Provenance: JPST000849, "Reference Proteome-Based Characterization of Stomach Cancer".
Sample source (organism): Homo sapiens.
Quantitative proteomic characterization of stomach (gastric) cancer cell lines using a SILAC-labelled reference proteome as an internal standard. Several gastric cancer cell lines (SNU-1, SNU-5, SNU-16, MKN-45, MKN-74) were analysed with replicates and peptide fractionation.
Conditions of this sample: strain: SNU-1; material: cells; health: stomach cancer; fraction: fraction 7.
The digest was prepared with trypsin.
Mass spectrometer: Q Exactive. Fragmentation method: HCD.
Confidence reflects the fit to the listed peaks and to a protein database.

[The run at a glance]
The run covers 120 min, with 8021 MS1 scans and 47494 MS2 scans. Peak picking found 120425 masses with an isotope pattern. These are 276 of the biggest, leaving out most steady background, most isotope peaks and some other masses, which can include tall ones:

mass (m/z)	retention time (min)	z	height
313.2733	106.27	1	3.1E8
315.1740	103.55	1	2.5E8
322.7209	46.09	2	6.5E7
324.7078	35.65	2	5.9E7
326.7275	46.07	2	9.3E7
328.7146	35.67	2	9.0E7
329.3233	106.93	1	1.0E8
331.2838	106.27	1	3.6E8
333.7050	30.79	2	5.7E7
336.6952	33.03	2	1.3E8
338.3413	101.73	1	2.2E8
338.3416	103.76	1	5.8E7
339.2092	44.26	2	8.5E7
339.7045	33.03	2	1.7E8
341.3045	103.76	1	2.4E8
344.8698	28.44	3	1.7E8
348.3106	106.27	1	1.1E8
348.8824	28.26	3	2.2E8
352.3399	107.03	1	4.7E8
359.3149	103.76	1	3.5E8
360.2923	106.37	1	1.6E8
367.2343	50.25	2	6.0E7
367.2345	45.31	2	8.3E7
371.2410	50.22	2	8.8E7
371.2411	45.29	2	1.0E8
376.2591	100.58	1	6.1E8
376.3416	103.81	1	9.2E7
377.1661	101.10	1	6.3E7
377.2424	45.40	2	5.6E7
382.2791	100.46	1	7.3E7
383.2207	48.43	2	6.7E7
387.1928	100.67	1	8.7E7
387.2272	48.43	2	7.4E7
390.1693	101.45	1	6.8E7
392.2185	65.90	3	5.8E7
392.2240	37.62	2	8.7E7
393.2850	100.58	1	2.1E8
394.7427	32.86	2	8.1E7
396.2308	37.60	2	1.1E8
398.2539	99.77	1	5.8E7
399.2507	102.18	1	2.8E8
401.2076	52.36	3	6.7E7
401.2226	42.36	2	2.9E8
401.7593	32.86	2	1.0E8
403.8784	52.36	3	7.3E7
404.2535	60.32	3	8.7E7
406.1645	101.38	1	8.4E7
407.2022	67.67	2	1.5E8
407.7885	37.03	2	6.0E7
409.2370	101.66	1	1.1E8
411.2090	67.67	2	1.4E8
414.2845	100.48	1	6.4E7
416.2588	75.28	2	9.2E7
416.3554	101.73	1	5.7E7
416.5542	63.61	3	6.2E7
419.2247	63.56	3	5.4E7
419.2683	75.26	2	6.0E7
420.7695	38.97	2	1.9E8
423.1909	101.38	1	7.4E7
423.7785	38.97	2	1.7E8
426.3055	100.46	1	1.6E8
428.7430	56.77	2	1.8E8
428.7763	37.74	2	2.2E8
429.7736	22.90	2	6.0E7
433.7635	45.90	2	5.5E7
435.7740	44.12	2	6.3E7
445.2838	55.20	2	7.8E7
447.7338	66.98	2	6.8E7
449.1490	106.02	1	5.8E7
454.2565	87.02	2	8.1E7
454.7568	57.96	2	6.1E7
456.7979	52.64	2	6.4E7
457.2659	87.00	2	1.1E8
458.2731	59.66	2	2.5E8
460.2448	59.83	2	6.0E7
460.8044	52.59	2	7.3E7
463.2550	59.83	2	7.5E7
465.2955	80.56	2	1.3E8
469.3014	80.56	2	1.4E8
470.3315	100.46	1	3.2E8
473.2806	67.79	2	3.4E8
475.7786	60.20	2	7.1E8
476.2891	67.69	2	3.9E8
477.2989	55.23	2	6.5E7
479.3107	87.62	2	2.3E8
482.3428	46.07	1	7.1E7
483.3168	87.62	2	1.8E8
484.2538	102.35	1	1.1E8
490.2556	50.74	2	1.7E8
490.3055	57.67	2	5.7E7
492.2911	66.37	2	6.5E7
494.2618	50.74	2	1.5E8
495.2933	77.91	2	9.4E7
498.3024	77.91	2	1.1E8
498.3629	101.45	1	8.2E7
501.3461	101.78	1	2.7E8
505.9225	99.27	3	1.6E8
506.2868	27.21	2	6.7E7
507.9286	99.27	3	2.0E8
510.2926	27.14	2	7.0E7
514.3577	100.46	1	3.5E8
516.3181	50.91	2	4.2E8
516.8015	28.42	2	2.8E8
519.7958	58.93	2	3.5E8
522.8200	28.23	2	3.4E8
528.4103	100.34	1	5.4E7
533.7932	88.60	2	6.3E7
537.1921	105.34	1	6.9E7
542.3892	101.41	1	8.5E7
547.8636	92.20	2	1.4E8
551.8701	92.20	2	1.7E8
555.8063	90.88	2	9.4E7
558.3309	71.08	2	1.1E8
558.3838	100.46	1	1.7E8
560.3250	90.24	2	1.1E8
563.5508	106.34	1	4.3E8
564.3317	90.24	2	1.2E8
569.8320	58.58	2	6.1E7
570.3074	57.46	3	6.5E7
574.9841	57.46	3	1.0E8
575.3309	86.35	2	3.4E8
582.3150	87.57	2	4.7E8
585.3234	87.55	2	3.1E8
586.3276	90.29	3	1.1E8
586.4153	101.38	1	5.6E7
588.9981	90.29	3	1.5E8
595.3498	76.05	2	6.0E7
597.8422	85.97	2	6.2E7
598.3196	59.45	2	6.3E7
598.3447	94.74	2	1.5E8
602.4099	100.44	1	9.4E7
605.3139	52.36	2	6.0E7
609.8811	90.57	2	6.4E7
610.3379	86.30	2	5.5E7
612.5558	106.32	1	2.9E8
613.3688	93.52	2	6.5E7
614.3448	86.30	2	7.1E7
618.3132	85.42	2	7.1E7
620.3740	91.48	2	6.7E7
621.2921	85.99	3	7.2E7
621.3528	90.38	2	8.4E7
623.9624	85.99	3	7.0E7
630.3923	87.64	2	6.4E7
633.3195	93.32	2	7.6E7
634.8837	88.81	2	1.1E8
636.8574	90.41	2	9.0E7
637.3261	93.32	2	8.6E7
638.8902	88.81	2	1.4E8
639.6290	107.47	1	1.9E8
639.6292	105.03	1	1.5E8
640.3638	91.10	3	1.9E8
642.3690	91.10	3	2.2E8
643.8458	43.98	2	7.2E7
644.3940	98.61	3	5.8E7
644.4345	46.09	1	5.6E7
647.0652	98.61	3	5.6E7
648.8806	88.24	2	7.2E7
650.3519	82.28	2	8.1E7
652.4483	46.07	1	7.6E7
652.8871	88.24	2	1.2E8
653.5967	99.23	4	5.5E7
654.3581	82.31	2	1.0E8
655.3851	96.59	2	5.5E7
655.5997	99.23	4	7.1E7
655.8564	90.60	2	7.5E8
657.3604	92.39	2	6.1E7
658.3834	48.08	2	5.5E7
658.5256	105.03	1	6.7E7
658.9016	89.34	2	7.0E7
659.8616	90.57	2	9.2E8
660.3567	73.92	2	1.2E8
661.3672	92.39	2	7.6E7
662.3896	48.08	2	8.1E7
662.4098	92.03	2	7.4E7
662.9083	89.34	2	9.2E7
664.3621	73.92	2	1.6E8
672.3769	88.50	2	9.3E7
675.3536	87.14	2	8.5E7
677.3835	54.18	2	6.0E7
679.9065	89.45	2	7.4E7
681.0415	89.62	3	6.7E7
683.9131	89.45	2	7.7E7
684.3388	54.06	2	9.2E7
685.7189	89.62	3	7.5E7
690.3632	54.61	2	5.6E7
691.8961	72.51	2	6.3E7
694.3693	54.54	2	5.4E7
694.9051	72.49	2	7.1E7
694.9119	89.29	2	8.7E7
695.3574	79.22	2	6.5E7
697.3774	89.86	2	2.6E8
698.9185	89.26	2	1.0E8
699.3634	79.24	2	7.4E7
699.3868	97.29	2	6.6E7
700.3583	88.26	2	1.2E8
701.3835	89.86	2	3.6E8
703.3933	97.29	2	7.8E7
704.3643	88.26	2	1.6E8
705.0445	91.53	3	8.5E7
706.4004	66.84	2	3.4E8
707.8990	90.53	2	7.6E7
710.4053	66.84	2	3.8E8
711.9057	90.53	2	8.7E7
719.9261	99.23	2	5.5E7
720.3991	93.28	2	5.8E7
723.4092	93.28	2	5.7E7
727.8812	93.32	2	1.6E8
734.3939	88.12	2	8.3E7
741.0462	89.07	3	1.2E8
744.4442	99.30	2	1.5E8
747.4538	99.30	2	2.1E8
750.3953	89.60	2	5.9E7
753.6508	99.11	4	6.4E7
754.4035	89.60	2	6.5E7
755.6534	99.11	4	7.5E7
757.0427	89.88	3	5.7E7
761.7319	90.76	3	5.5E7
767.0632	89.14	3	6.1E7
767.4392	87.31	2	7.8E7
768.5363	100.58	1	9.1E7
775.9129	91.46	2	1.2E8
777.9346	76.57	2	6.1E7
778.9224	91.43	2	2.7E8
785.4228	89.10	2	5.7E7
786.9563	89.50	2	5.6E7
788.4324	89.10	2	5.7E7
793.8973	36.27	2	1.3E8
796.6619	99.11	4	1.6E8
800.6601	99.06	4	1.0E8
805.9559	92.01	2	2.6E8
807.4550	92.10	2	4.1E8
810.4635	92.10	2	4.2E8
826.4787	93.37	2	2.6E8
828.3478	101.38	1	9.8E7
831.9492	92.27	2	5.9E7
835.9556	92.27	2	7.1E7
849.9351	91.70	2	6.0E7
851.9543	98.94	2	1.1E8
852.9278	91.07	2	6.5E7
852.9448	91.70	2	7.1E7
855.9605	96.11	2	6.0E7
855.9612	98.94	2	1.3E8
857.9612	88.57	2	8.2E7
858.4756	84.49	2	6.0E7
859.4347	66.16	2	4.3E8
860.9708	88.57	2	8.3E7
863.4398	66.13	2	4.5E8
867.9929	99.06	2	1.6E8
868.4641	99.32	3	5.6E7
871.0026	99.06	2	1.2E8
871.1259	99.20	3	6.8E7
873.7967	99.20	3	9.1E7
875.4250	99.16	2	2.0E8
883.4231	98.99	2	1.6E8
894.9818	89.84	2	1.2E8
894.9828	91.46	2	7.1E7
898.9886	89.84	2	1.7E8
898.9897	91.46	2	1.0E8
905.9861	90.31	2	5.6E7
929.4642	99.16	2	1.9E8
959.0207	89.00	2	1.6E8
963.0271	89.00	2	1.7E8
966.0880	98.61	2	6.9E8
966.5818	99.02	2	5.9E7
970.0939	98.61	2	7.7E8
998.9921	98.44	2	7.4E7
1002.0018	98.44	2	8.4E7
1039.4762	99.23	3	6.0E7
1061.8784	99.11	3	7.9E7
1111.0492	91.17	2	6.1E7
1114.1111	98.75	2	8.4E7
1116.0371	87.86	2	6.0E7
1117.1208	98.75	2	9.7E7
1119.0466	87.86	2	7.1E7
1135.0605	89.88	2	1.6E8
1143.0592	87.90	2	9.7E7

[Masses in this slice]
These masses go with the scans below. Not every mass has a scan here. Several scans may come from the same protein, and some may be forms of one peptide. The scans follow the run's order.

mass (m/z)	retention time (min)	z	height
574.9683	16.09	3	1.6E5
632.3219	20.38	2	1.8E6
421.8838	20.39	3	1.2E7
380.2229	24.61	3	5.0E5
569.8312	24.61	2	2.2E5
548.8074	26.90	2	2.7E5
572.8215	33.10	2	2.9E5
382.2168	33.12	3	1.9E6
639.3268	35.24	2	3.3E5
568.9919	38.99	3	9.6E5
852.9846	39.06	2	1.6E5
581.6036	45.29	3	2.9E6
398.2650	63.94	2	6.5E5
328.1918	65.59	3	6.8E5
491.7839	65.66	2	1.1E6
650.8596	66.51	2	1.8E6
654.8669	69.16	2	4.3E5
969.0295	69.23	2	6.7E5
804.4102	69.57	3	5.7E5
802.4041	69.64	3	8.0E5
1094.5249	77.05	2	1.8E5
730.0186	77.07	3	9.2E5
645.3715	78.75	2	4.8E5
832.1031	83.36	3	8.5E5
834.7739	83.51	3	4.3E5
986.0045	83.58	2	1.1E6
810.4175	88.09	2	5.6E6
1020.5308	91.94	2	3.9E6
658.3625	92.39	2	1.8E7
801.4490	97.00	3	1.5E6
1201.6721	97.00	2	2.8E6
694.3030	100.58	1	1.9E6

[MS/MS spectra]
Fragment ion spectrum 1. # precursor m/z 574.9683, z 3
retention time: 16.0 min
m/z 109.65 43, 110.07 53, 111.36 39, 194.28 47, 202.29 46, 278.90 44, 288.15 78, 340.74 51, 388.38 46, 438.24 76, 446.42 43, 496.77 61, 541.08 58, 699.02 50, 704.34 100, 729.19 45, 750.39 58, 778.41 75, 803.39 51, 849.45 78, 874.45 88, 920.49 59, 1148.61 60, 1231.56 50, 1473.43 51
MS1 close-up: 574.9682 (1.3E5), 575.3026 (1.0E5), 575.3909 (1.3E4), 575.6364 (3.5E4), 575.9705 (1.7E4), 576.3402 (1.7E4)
Match: R(+6.02)PASVSSSAAVEHEQR(+6.02)
ID confidence: 85%
Peaks accounted for: immonium H at 110.07; y4 2+ at 288.15; y3 at 438.24; y5 at 704.34; b8 at 778.41; b9 at 849.45; y7 at 874.45; b10 at 920.49; b12 at 1148.61

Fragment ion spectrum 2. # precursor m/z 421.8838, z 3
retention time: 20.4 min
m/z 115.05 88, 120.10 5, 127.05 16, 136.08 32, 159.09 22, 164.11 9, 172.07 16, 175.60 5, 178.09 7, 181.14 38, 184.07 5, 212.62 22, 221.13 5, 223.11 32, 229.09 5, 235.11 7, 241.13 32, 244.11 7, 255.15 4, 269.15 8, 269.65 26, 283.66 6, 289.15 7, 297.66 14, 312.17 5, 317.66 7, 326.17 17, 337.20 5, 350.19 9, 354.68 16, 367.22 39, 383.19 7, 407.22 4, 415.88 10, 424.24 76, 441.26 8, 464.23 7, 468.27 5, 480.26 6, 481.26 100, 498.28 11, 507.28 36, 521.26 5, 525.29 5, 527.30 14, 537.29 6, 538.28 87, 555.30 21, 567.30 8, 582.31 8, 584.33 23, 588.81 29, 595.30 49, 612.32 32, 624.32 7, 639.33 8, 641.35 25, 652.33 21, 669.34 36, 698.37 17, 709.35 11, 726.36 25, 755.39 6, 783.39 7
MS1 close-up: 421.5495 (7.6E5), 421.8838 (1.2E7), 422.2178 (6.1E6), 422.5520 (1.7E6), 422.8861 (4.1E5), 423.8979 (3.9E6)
Match: HGK(+4.03)GGGGGGGGGESGK(+4.03)
ID confidence: 90%
Peaks accounted for: internal-GG at 115.05; internal-GGG at 172.07; y4 2+ at 212.62; b5 2+ at 221.13; internal-GGGG at 229.09; y5 2+ at 241.13; b7-H2O 2+ at 269.15; y6 2+ at 269.65; y7-H2O 2+ at 289.15; b8-H2O 2+ at 297.66; y8-H2O 2+ at 317.66; b9-H2O 2+ at 326.17; b10-H2O 2+ at 354.68; b11-H2O 2+ at 383.19; y4-NH3 at 407.22; precursor-H2O 3+ at 415.88; y4 at 424.24; b5 at 441.26; y5-NH3 at 464.23; b6-H2O at 480.26; y5 at 481.26; b6 at 498.28; y6-NH3 at 521.26; a7 at 527.30; b7-H2O at 537.29; y6 at 538.28; b7 at 555.30; a8 at 584.33; y7 at 595.30; b8 at 612.32; a9 at 641.35; y8 at 652.33; b9 at 669.34; a10 at 698.37; y9 at 709.35; b10 at 726.36; a11 at 755.39; b11 at 783.39

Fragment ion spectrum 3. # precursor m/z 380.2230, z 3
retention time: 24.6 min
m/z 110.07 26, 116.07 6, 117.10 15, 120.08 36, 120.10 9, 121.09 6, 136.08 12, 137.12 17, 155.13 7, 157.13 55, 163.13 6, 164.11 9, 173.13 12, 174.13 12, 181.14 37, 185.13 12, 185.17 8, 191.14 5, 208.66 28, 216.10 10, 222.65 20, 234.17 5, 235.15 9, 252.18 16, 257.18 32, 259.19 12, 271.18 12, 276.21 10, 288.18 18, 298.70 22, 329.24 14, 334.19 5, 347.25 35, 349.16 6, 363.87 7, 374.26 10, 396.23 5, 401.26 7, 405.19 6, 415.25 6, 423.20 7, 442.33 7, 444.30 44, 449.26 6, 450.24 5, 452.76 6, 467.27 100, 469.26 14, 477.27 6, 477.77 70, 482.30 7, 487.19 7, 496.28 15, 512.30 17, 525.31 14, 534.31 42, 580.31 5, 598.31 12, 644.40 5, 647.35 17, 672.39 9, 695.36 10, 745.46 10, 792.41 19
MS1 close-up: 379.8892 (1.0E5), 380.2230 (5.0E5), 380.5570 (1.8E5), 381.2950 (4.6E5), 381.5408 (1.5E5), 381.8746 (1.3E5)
Match: ALR(+6.02)PPMSQAR(+6.02)
ID confidence: 99%
Peaks accounted for: a2 at 157.13; y1-H2O at 163.13; y1-NH3 at 164.11; b3 2+ at 174.13; y1 at 181.14; b2 at 185.13; internal-SQ at 216.10; b4 2+ at 222.65; y2-H2O at 234.17; y2-NH3 at 235.15; y2 at 252.18; b5 2+ at 271.18; internal-LR(+6.02) at 276.21; b3-H2O at 329.24; b3 at 347.25; b4 at 444.30; y4-H2O at 449.26; y4-NH3 at 450.24; y4 at 467.27; y8-NH3 2+ at 469.26; y8 2+ at 477.77; y9-H2O 2+ at 525.31; y9 2+ at 534.31; y5 at 598.31; b6 at 672.39; y6 at 695.36; y7 at 792.41

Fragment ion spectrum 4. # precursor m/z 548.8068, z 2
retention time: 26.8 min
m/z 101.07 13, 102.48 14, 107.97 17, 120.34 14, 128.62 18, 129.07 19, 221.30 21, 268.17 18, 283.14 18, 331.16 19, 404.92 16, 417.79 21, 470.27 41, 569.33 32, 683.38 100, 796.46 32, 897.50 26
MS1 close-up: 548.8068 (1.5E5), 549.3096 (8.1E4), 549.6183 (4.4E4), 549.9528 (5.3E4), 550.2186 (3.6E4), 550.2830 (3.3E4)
Match: AGATLNVSTTR(+6.02)
ID confidence: 99%
Peaks accounted for: a2 at 101.07; b2 at 129.07; b4-H2O at 283.14; y4 at 470.27; y5 at 569.33; y6 at 683.38; y7 at 796.46; y8 at 897.50

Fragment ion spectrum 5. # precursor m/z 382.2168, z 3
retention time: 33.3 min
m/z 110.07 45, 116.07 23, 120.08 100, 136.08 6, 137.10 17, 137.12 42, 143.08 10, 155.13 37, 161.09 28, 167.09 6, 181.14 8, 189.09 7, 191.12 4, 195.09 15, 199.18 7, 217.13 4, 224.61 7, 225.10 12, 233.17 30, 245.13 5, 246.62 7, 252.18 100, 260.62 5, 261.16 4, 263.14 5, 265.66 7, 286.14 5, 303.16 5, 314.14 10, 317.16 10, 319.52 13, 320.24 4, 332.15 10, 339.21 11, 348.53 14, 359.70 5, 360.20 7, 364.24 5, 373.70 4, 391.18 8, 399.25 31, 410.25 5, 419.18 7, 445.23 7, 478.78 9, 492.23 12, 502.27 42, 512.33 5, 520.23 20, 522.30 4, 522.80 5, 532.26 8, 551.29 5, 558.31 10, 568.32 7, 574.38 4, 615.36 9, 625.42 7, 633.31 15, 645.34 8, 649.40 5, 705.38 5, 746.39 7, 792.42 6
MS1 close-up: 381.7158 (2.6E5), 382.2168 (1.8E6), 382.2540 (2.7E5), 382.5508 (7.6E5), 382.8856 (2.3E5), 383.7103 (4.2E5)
Match: TSHGHLIFPK(+8.01)
ID confidence: 99%
Peaks accounted for: immonium H at 110.07; immonium F at 120.08; y1-H2O at 137.12; y1 at 155.13; a2 at 161.09; internal-HG-CO at 167.09; b2 at 189.09; internal-HG at 195.09; internal-FP-CO at 217.13; internal-SH at 225.10; internal-IF-CO at 233.17; internal-FP at 245.13; y2 at 252.18; b5 2+ at 260.62; internal-IF at 261.16; b6 2+ at 317.16; y8 3+ at 319.52; internal-HGH at 332.15; y9 3+ at 348.53; b7 2+ at 373.70; y3 at 399.25; y7 2+ at 410.25; internal-SHGH at 419.18; internal-HGHL at 445.23; y8 2+ at 478.78; a5 at 492.23; y4 at 512.33; b5 at 520.23; y9 2+ at 522.30; y9 2+ 13C at 522.80; y5 at 625.42; b6 at 633.31; b7 at 746.39

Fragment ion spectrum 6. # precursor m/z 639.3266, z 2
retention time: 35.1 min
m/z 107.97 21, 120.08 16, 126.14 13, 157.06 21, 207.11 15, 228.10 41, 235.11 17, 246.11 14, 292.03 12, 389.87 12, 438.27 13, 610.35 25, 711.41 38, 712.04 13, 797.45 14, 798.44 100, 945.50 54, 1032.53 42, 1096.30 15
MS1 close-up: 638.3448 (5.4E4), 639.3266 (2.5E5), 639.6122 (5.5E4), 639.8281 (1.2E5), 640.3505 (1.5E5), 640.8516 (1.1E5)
Match: SSASFSTTAVSAR(+6.02)
ID confidence: 99%
Peaks accounted for: immonium F at 120.08; b2-H2O at 157.06; internal-SF-CO at 207.11; b3-H2O at 228.10; internal-SF at 235.11; b3 at 246.11; y4 at 438.27; y6 at 610.35; y7 at 711.41; y8 at 798.44; y9 at 945.50; y10 at 1032.53

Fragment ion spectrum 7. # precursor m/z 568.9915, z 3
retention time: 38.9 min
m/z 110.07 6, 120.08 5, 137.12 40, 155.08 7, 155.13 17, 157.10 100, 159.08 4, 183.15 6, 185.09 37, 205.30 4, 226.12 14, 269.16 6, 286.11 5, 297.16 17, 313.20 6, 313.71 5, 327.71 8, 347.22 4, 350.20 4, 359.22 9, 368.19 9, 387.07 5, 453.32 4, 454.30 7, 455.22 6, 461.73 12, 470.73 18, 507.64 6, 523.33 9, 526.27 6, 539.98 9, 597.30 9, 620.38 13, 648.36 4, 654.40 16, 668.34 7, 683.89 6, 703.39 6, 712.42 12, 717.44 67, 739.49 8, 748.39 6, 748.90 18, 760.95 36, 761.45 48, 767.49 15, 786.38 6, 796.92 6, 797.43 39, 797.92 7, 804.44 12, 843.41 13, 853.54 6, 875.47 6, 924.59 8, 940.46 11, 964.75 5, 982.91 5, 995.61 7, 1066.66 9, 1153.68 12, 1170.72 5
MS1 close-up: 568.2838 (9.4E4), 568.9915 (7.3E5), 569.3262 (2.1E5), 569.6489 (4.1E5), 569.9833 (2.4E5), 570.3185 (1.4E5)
Match: SPPGAAASAAAK(+8.01)PPPLSAK(+8.01)
ID confidence: 99%
Peaks accounted for: y1-H2O at 137.12; internal-PG at 155.08; y1 at 155.13; a2 at 157.10; internal-AS at 159.08; b2 at 185.09; internal-PGA at 226.12; internal-PGAA at 297.16; y3 at 313.20; y7 2+ at 359.22; internal-PGAAA at 368.19; internal-PGAAAS at 455.22; y5 at 523.33; y18 3+ at 539.98; y6 at 620.38; y16 2+ at 712.42; y7 at 717.44; y17 2+ at 760.95; y17 2+ 13C at 761.45; y8 at 853.54; y9 at 924.59; y10 at 995.61; y11 at 1066.66; y12 at 1153.68

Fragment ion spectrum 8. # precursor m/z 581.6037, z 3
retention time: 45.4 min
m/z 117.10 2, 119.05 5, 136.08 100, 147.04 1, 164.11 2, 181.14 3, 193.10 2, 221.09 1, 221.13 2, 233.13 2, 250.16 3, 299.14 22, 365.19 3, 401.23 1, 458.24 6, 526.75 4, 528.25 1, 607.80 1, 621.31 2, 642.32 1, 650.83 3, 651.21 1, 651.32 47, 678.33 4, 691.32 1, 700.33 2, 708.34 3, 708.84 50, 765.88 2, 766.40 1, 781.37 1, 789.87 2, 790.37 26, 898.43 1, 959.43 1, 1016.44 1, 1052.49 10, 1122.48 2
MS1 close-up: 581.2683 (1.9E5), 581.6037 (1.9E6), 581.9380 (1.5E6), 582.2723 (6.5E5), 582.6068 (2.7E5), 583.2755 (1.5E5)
Match: not identified

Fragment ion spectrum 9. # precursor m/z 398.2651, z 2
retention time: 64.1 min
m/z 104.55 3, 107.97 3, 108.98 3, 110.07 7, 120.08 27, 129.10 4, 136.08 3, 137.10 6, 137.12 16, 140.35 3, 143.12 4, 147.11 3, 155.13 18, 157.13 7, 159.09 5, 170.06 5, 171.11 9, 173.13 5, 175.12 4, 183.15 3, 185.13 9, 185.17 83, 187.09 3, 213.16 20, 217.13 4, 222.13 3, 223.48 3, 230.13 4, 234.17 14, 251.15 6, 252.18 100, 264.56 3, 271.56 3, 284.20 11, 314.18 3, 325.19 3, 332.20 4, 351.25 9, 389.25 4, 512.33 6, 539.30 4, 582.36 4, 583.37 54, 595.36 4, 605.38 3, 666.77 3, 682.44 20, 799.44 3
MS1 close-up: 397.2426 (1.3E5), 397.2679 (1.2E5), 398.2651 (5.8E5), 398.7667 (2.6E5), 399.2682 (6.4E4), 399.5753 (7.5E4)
Match: IVALFPK(+8.01)
ID confidence: 99%
Peaks accounted for: immonium F at 120.08; y1-H2O at 137.12; internal-VA-CO at 143.12; y1 at 155.13; internal-AL-CO at 157.13; internal-VA at 171.11; internal-AL at 185.13; a2 at 185.17; b2 at 213.16; y2-H2O at 234.17; y2 at 252.18; b3 at 284.20; y4 at 512.33; y5 at 583.37; y6 at 682.44

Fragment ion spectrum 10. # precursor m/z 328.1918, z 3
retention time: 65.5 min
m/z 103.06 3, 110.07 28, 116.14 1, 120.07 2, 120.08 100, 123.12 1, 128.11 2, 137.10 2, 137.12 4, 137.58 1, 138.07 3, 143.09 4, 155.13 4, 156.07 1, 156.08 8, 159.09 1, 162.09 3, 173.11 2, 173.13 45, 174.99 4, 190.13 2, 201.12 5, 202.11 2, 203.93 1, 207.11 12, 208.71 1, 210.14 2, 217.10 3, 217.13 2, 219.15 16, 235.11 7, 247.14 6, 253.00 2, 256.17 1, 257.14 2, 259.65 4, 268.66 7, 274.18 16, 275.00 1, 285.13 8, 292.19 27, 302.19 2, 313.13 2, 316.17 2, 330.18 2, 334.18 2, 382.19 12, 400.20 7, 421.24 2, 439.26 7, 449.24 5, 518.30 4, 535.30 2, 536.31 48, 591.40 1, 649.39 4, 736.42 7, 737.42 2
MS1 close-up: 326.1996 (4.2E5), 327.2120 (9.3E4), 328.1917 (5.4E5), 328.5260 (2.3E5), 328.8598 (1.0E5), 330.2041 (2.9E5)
Match: VFSIPFHK(+8.01)
ID confidence: 99%
Peaks accounted for: immonium H at 110.07; immonium F at 120.08; y1-H2O at 137.12; y1 at 155.13; internal-SI-CO at 173.13; internal-SI at 201.12; internal-FS-CO at 207.11; internal-FS-H2O at 217.10; y5 3+ at 217.13; a2 at 219.15; internal-FS at 235.11; b2 at 247.14; internal-FH-CO at 257.14; y4 2+ at 268.66; y2-H2O at 274.18; internal-FH at 285.13; y2 at 292.19; b3-H2O at 316.17; b3 at 334.18; internal-PFH at 382.19; y3-H2O at 421.24; y3 at 439.26; y4-H2O at 518.30; y4 at 536.31; y5 at 649.39; y6 at 736.42

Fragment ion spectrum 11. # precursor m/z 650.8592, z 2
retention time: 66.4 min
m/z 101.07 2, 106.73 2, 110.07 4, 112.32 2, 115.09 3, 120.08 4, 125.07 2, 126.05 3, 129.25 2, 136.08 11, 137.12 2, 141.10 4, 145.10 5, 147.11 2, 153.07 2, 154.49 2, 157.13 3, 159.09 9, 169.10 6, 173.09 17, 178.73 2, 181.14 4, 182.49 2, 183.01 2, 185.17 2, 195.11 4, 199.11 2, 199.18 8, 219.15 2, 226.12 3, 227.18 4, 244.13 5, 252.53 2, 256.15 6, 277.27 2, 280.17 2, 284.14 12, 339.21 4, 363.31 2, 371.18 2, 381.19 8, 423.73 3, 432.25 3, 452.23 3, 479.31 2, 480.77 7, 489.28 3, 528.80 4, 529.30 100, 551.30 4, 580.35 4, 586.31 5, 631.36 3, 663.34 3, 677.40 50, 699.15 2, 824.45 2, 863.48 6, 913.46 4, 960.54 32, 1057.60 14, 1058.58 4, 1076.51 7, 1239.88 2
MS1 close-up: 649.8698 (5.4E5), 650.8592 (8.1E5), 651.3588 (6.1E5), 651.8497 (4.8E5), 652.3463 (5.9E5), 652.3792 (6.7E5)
Match: TAAPPWPGGVSVR(+6.02)
ID confidence: 99%
Peaks accounted for: internal-AP-CO at 141.10; a2 at 145.10; immonium W at 159.09; internal-AP at 169.10; b2 at 173.09; y1 at 181.14; internal-PP at 195.11; b3-H2O at 226.12; b3 at 244.13; internal-PW-CO at 256.15; internal-PW at 284.14; y7 2+ at 339.21; internal-PPW at 381.19; y8-NH3 2+ at 423.73; y8 2+ at 432.25; internal-APPW at 452.23; y9 2+ at 480.77; y10 2+ at 529.30; y6 at 580.35; y7 at 677.40; y8 at 863.48; y9 at 960.54; y10 at 1057.60

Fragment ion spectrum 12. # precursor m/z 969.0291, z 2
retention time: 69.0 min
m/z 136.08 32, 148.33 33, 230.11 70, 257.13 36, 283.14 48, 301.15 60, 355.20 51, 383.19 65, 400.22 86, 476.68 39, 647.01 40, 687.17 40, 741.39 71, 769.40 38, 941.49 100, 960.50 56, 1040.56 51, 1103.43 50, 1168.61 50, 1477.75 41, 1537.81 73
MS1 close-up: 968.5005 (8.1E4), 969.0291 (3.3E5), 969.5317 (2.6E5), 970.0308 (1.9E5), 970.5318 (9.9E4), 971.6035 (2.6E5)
Match: QTAVLQQQVTVNTEELK(+8.01)
ID confidence: 90%
Peaks accounted for: b2 at 230.11; b3-H2O at 283.14; b3 at 301.15; b4-NH3 at 383.19; b4 at 400.22; y6 at 741.39; y13 2+ at 769.40; y8 at 941.49; precursor-NH3 2+ at 960.50; y9 at 1040.56; y10 at 1168.61; y13 at 1537.81

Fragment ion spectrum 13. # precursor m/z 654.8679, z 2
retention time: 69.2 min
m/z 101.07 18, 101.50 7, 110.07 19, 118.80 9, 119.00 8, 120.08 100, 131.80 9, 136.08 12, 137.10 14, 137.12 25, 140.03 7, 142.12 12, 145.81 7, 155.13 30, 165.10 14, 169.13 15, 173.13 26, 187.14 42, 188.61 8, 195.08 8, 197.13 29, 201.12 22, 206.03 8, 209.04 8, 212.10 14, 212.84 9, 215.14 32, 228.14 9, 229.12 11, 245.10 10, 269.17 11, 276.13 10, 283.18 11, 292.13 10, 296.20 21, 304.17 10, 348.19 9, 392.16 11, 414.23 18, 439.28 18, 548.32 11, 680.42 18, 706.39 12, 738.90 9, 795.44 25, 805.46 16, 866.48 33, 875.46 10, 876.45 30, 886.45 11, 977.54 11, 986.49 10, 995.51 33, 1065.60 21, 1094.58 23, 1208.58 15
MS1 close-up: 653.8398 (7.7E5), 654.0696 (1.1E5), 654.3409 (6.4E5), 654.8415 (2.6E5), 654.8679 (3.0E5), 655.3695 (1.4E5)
Match: LTVEADLQGLNK(+8.01)
ID confidence: 99%
Peaks accounted for: immonium Q at 101.07; y1-H2O at 137.12; y1 at 155.13; a2 at 187.14; b2-H2O at 197.13; b2 at 215.14; y2 at 269.17; b3-H2O at 296.20; y4 at 439.28; y6 at 680.42; y7 at 795.44; y8 at 866.48; y9 at 995.51; y10 at 1094.58

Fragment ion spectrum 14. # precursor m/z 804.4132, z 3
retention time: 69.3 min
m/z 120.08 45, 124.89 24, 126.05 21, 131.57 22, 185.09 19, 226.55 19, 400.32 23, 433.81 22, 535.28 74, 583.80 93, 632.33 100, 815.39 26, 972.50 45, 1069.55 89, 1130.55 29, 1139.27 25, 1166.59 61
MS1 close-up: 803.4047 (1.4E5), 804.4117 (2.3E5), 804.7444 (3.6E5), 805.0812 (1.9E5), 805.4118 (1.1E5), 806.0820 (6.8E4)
Match: IPMTPTSSFVSPPPPTASPHSNR(+6.02)
ID confidence: 60%
Peaks accounted for: immonium F at 120.08; internal-SP at 185.09; y10 2+ at 535.28; y11 2+ at 583.80; y12 2+ at 632.33; b8 at 815.39; y9 at 972.50; y10 at 1069.55; b11-H2O at 1130.55; y11 at 1166.59

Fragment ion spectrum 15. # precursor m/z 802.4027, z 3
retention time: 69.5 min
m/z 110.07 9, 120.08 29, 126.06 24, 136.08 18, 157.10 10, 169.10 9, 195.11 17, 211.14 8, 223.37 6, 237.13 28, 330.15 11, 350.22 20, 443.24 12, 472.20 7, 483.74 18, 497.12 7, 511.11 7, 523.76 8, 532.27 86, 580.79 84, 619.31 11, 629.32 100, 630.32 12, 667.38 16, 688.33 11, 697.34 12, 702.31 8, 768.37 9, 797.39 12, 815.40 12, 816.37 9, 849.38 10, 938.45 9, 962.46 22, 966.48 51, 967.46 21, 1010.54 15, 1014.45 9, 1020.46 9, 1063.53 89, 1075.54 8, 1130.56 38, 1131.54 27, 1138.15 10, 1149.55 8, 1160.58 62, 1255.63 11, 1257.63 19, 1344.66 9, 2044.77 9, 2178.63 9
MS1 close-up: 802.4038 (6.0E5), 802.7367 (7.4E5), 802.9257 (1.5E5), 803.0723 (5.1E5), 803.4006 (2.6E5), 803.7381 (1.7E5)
Match: IPMTPTSSFVSPPPPTASPHSNR
ID confidence: 99%
Peaks accounted for: immonium H at 110.07; immonium F at 120.08; internal-PP at 195.11; b2 at 211.14; internal-PMT at 330.15; b4 at 443.24; y9 2+ at 483.74; y10-NH3 2+ at 523.76; y10 2+ at 532.27; y11 2+ at 580.79; internal-PTSSFV at 619.31; y12 2+ at 629.32; y6 at 697.34; y7 at 768.37; b8-H2O at 797.39; b8 at 815.40; b9 at 962.46; y9 at 966.48; y10 at 1063.53; b11-H2O at 1130.56; y11 at 1160.58; y12 at 1257.63; y13 at 1344.66

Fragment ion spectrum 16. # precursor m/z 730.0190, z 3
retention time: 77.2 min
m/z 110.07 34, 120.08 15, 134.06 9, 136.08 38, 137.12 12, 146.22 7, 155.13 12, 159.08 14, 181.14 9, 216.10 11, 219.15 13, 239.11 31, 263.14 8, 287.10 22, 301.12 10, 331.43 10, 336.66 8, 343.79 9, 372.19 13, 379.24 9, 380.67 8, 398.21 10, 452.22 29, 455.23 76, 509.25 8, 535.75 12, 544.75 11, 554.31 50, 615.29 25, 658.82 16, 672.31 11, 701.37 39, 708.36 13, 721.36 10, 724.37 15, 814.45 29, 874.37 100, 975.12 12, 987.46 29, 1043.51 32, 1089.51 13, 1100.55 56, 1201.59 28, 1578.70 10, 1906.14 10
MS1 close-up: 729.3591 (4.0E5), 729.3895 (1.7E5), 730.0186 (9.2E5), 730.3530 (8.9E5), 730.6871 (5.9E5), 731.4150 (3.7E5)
Match: HTVNYGSDLTGGGDLFVGNEK(+8.01)
ID confidence: 99%
Peaks accounted for: immonium H at 110.07; immonium F at 120.08; immonium Y at 136.08; y1-H2O at 137.12; y1 at 155.13; internal-TG at 159.08; internal-TGG at 216.10; b2 at 239.11; internal-GGGD at 287.10; internal-GNE at 301.12; b6 2+ at 336.66; y3 at 398.21; b4 at 452.22; y4 at 455.23; b10-H2O 2+ at 535.75; b10 2+ at 544.75; y5 at 554.31; b5 at 615.29; b6 at 672.31; y6 at 701.37; y7 at 814.45; b8 at 874.37; b9 at 987.46; y11 at 1100.55; y12 at 1201.59

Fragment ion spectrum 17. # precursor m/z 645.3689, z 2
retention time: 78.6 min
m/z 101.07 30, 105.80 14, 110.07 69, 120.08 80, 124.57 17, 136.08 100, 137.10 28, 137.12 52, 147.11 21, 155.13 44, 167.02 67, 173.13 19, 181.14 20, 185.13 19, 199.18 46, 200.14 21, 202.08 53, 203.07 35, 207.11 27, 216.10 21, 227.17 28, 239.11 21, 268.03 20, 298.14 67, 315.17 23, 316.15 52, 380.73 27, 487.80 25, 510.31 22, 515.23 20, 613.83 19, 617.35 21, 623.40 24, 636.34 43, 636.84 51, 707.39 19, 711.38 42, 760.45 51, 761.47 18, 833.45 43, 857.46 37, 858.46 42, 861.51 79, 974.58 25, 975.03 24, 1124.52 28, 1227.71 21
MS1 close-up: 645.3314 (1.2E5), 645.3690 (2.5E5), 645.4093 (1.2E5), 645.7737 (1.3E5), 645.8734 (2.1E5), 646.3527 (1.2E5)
Match: DSLLTHIQNLK(+8.01)
ID confidence: 99%
Peaks accounted for: immonium Q at 101.07; immonium H at 110.07; y1-H2O at 137.12; y1 at 155.13; b2 at 203.07; b3-H2O at 298.14; b3 at 316.15; y6 2+ at 380.73; y8 2+ at 487.80; y4 at 510.31; y5 at 623.40; y6 at 760.45; y7 at 861.51

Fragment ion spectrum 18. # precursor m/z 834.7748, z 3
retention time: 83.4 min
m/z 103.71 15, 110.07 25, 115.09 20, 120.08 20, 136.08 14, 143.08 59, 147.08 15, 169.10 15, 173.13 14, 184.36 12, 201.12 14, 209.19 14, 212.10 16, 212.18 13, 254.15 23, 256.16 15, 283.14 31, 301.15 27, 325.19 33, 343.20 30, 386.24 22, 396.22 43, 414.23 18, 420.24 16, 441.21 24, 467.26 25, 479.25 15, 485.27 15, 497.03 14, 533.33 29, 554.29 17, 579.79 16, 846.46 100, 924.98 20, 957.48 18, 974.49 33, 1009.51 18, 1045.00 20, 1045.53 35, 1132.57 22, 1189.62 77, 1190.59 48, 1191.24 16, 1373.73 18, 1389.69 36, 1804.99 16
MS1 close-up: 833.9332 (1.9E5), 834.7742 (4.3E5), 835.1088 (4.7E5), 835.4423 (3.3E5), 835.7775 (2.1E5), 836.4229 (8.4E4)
Match: AAASLAAVSGTAAASLGSAQPTDLGAHK(+8.01)
ID confidence: 90%
Peaks accounted for: immonium H at 110.07; a2 at 115.09; b2 at 143.08; internal-SL-CO at 173.13; internal-SL at 201.12; internal-LAA at 256.16; b4-H2O at 283.14; b4 at 301.15; internal-AASL at 343.20; b5-H2O at 396.22; b5 at 414.23; y4 at 420.24; b6-H2O at 467.26; y9-NH3 2+ at 479.25; b6 at 485.27; y5 at 533.33; y8 at 846.46; y9-NH3 at 957.48; y22 2+ at 1009.51; y10 at 1045.53; y11 at 1132.57; y12 at 1189.62

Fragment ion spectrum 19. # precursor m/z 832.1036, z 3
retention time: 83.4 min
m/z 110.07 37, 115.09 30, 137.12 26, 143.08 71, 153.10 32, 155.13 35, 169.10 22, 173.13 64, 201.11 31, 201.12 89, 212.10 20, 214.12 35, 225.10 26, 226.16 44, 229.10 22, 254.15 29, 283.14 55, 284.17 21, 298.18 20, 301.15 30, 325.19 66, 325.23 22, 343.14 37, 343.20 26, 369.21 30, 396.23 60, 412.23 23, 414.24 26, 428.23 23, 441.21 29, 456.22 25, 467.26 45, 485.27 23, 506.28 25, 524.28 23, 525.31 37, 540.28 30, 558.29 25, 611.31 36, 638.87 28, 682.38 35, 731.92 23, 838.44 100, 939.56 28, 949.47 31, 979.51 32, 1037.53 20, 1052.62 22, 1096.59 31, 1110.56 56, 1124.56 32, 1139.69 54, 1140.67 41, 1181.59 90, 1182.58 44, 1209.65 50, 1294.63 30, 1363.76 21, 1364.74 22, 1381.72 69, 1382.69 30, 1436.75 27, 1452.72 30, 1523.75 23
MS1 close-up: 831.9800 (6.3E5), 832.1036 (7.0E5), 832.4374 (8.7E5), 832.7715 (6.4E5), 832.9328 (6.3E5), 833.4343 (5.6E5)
Relative to scan 18, this peptide measures about 8.01 Da lighter. The peaks in common include scan 18's b2, b4, b5 and b6. Moved by the same mass: that scan's y4 to 412.23, y5 to 525.31, y8 to 838.44, y10 to 1037.53, y11 to 1124.56.
Match: AAASLAAVSGTAAASLGSAQPTDLGAHK
ID confidence: 99%
Peaks accounted for: immonium H at 110.07; a2 at 115.09; b2 at 143.08; b3 at 214.12; b4-H2O at 283.14; y2 at 284.17; b4 at 301.15; internal-AASL at 343.20; b5-H2O at 396.23; y4 at 412.23; b5 at 414.24; b6-H2O at 467.26; b6 at 485.27; y5 at 525.31; y8 at 838.44; y9-NH3 at 949.47; y10 at 1037.53; y11 at 1124.56; y12 at 1181.59; y14 at 1381.72; y15 at 1452.72

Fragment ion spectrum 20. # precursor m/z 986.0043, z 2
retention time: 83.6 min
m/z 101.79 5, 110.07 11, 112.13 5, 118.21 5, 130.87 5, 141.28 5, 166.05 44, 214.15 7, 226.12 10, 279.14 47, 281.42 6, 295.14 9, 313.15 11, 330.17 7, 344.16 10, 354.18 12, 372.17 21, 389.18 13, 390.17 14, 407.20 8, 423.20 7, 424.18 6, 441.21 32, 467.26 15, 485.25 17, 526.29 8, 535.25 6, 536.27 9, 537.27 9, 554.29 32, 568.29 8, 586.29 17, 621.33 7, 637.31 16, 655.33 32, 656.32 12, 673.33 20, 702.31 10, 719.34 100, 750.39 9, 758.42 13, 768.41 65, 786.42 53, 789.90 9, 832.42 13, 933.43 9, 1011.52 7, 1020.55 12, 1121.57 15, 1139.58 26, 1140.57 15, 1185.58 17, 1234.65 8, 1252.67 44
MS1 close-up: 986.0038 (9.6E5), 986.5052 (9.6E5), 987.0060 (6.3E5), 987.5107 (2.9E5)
Match: FSHLTSLPQQLPSQQLM(+15.99)
ID confidence: 99%
Peaks accounted for: immonium H at 110.07; y1 at 166.05; internal-PQ at 226.12; y2 at 279.14; internal-PSQ-H2O at 295.14; internal-PSQ at 313.15; internal-SQQ at 344.16; internal-PQQ at 354.18; b3 at 372.17; y3-H2O at 389.18; y3-NH3 at 390.17; y3 at 407.20; internal-PSQQ at 441.21; internal-LPQQ at 467.26; b4 at 485.25; y4 at 535.25; internal-PSQQL at 554.29; b5-H2O at 568.29; b5 at 586.29; b6-H2O at 655.33; b6 at 673.33; y6-NH3 at 702.31; y6 at 719.34; a7 at 758.42; b7-H2O at 768.41; b7 at 786.42; y7 at 832.42; b9 at 1011.52; b10-H2O at 1121.57; b10 at 1139.58; y10 at 1185.58; b11-H2O at 1234.65; b11 at 1252.67

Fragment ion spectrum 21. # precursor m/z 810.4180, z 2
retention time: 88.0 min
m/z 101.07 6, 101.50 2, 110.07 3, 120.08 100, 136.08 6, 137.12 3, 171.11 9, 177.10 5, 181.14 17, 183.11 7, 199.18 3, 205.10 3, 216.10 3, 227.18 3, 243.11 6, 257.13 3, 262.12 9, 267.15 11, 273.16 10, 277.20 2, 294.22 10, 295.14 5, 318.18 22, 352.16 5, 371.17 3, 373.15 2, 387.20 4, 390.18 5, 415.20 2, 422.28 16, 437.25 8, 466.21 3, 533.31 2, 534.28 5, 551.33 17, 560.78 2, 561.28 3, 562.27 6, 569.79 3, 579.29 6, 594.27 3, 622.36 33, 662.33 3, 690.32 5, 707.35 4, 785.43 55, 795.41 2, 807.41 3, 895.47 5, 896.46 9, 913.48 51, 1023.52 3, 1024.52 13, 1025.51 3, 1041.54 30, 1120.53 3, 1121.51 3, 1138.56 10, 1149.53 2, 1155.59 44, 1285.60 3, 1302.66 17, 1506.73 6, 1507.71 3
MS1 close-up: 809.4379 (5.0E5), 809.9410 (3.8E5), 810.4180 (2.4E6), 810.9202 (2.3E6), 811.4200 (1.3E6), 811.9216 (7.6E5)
Match: IGFFNQQYAEQLR(+6.02)
ID confidence: 99%
Peaks accounted for: immonium Q at 101.07; immonium F at 120.08; immonium Y at 136.08; b2 at 171.11; internal-GF-CO at 177.10; y1 at 181.14; internal-GF at 205.10; internal-NQ at 243.11; internal-QQ at 257.13; internal-FN at 262.12; internal-FF-CO at 267.15; y2-NH3 at 277.20; y2 at 294.22; internal-FF at 295.14; b3 at 318.18; internal-GFF at 352.16; internal-NQQ at 371.17; internal-FNQ at 390.18; y3 at 422.28; internal-GFFN at 466.21; y4-H2O at 533.31; y4 at 551.33; b5-NH3 at 562.27; y9-NH3 2+ at 569.79; b5 at 579.29; y5 at 622.36; b6-NH3 at 690.32; b6 at 707.35; y6 at 785.43; y7-H2O at 895.47; y7-NH3 at 896.46; y7 at 913.48; y8-NH3 at 1024.52; y8 at 1041.54; y9-NH3 at 1138.56; y9 at 1155.59; y10 at 1302.66; y12 at 1506.73

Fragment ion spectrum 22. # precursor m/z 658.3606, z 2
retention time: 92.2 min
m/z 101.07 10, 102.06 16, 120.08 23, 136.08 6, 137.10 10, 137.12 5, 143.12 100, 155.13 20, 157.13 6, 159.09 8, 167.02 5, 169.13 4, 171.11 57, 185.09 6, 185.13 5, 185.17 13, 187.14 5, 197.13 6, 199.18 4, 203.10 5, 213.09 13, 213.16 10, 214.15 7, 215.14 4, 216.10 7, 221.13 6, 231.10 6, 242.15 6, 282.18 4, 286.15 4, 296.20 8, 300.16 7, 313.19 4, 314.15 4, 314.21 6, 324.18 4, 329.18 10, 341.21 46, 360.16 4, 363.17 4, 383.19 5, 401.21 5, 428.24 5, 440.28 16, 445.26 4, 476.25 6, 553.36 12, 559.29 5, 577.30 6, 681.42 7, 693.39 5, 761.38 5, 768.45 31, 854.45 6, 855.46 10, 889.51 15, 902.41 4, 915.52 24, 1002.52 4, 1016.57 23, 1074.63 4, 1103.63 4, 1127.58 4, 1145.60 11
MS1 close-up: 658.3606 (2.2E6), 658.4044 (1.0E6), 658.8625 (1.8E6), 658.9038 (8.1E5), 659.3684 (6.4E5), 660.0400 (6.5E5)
Match: GLETFSQLVWK(+8.01)
ID confidence: 99%
Peaks accounted for: immonium Q at 101.07; immonium E at 102.06; immonium F at 120.08; y1-H2O at 137.12; a2 at 143.12; y1 at 155.13; immonium W at 159.09; b2 at 171.11; internal-LV-CO at 185.17; internal-ET-CO at 203.10; internal-ET-H2O at 213.09; internal-LV at 213.16; internal-QL-CO at 214.15; internal-SQ at 216.10; internal-ET at 231.10; internal-QL at 242.15; internal-VW at 286.15; b3 at 300.16; y2-NH3 at 324.18; internal-SQL at 329.18; y2 at 341.21; internal-FSQ at 363.17; b4-H2O at 383.19; b4 at 401.21; y3 at 440.28; internal-FSQL at 476.25; y4 at 553.36; y5 at 681.42; y6 at 768.45; y7 at 915.52; y8 at 1016.57; y9-H2O at 1127.58; y9 at 1145.60

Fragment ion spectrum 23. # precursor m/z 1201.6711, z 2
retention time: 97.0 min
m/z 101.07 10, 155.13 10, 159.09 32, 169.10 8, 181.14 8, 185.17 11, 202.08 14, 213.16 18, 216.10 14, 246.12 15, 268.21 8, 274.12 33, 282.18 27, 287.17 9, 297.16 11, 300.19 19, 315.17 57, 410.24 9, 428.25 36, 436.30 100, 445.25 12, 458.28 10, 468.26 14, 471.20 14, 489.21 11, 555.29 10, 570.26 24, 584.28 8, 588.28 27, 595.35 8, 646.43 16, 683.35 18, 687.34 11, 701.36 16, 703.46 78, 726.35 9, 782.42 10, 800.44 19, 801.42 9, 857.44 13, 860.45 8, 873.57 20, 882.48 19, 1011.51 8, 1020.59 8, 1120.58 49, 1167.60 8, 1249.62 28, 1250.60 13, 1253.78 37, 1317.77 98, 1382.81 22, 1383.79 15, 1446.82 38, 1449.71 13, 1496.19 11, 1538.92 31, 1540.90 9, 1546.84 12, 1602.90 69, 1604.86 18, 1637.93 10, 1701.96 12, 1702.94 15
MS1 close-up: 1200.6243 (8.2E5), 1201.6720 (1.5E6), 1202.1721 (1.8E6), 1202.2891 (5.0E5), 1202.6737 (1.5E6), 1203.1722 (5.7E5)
Match: IVSWSQVGVEPSIM(+15.99)GIGPIPAIK(+8.01)
ID confidence: 99%
Peaks accounted for: immonium Q at 101.07; y1 at 155.13; immonium W at 159.09; internal-PA at 169.10; a2 at 185.17; b2 at 213.16; internal-SQ at 216.10; internal-SW-CO at 246.12; y2 at 268.21; internal-SW at 274.12; b3-H2O at 282.18; internal-SQV-H2O at 297.16; b3 at 300.19; internal-SQV at 315.17; y4 at 436.30; b4-H2O at 468.26; internal-SWSQ at 489.21; b5-H2O at 555.29; b6-H2O at 683.35; b6 at 701.36; y7 at 703.46; b7-H2O at 782.42; b7 at 800.44; y9 at 873.57; y13-CH4SO at 1253.78; y13 at 1317.77; y14-CH4SO at 1382.81; y14 at 1446.82; y16-CH4SO at 1538.92; y16 at 1602.90; y17 at 1701.96

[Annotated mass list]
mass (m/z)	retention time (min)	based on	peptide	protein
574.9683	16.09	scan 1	R(+6.02)PASVSSSAAVEHEQR(+6.02)	IRF2BP2
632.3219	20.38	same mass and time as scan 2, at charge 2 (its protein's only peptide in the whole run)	HGK(+4.03)GGGGGGGGGESGK(+4.03)	FMN2 (rests on one peptide)
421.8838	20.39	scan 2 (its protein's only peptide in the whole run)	HGK(+4.03)GGGGGGGGGESGK(+4.03)	FMN2 (rests on one peptide)
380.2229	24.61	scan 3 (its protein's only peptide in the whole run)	ALR(+6.02)PPMSQAR(+6.02)	CAPS (rests on one peptide)
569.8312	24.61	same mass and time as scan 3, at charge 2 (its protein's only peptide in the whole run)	ALR(+6.02)PPMSQAR(+6.02)	CAPS (rests on one peptide)
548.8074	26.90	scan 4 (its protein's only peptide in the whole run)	AGATLNVSTTR(+6.02)	ANKRD10 (rests on one peptide)
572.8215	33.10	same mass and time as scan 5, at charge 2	TSHGHLIFPK(+8.01)	ITGA2
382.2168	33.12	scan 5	TSHGHLIFPK(+8.01)	ITGA2
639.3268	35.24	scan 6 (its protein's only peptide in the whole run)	SSASFSTTAVSAR(+6.02)	STXBP1 (rests on one peptide)
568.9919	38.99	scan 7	SPPGAAASAAAK(+8.01)PPPLSAK(+8.01)	IRF2BP2
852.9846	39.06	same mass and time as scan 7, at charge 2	SPPGAAASAAAK(+8.01)PPPLSAK(+8.01)	IRF2BP2
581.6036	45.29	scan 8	no label	-
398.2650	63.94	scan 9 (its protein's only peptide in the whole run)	IVALFPK(+8.01)	PYGL (rests on one peptide)
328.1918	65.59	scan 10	VFSIPFHK(+8.01)	ITGA2
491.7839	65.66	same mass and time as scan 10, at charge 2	VFSIPFHK(+8.01)	ITGA2
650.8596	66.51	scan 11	TAAPPWPGGVSVR(+6.02)	RABL6
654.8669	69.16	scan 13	LTVEADLQGLNK(+8.01)	KRT20 (or a close relative)
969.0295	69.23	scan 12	QTAVLQQQVTVNTEELK(+8.01)	KRT20 (or a close relative)
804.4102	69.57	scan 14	IPMTPTSSFVSPPPPTASPHSNR(+6.02) (uncertain)	IRF2BP2, if the peptide is right
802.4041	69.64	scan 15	IPMTPTSSFVSPPPPTASPHSNR	IRF2BP2
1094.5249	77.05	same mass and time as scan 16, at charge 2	HTVNYGSDLTGGGDLFVGNEK(+8.01)	KRT20 (or a close relative)
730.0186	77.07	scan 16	HTVNYGSDLTGGGDLFVGNEK(+8.01)	KRT20 (or a close relative)
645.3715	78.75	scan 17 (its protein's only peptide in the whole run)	DSLLTHIQNLK(+8.01)	TNPO3 (rests on one peptide)
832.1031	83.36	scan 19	AAASLAAVSGTAAASLGSAQPTDLGAHK	IRF2BP2
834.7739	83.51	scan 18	AAASLAAVSGTAAASLGSAQPTDLGAHK(+8.01)	IRF2BP2
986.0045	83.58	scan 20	FSHLTSLPQQLPSQQLM(+15.99)	LARP1
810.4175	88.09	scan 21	IGFFNQQYAEQLR(+6.02)	ABCF1
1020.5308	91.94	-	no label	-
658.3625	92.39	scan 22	GLETFSQLVWK(+8.01)	HEXA
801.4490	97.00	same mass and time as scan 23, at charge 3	IVSWSQVGVEPSIM(+15.99)GIGPIPAIK(+8.01)	ACAT2
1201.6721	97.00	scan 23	IVSWSQVGVEPSIM(+15.99)GIGPIPAIK(+8.01)	ACAT2
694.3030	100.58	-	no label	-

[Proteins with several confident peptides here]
- Scans 1, 7, 15, 18 and 19: 4 peptides of Interferon regulatory factor 2-binding protein 2 (IRF2BP2, Q7Z5L9). These scans cover residues 71-89, 209-252 and 389-411 of its 587 residues. Scan 14 may belong here too.
- Scans 5 and 10: 2 peptides of Integrin alpha-2 (ITGA2, P17301). These scans cover residues 412-421 and 780-787 of its 1181 residues.
- Scans 12, 13 and 16: 3 peptides of Keratin, type I cytoskeletal 20 (KRT20, P35900). These scans cover residues 51-71, 167-178 and 264-280 of its 424 residues.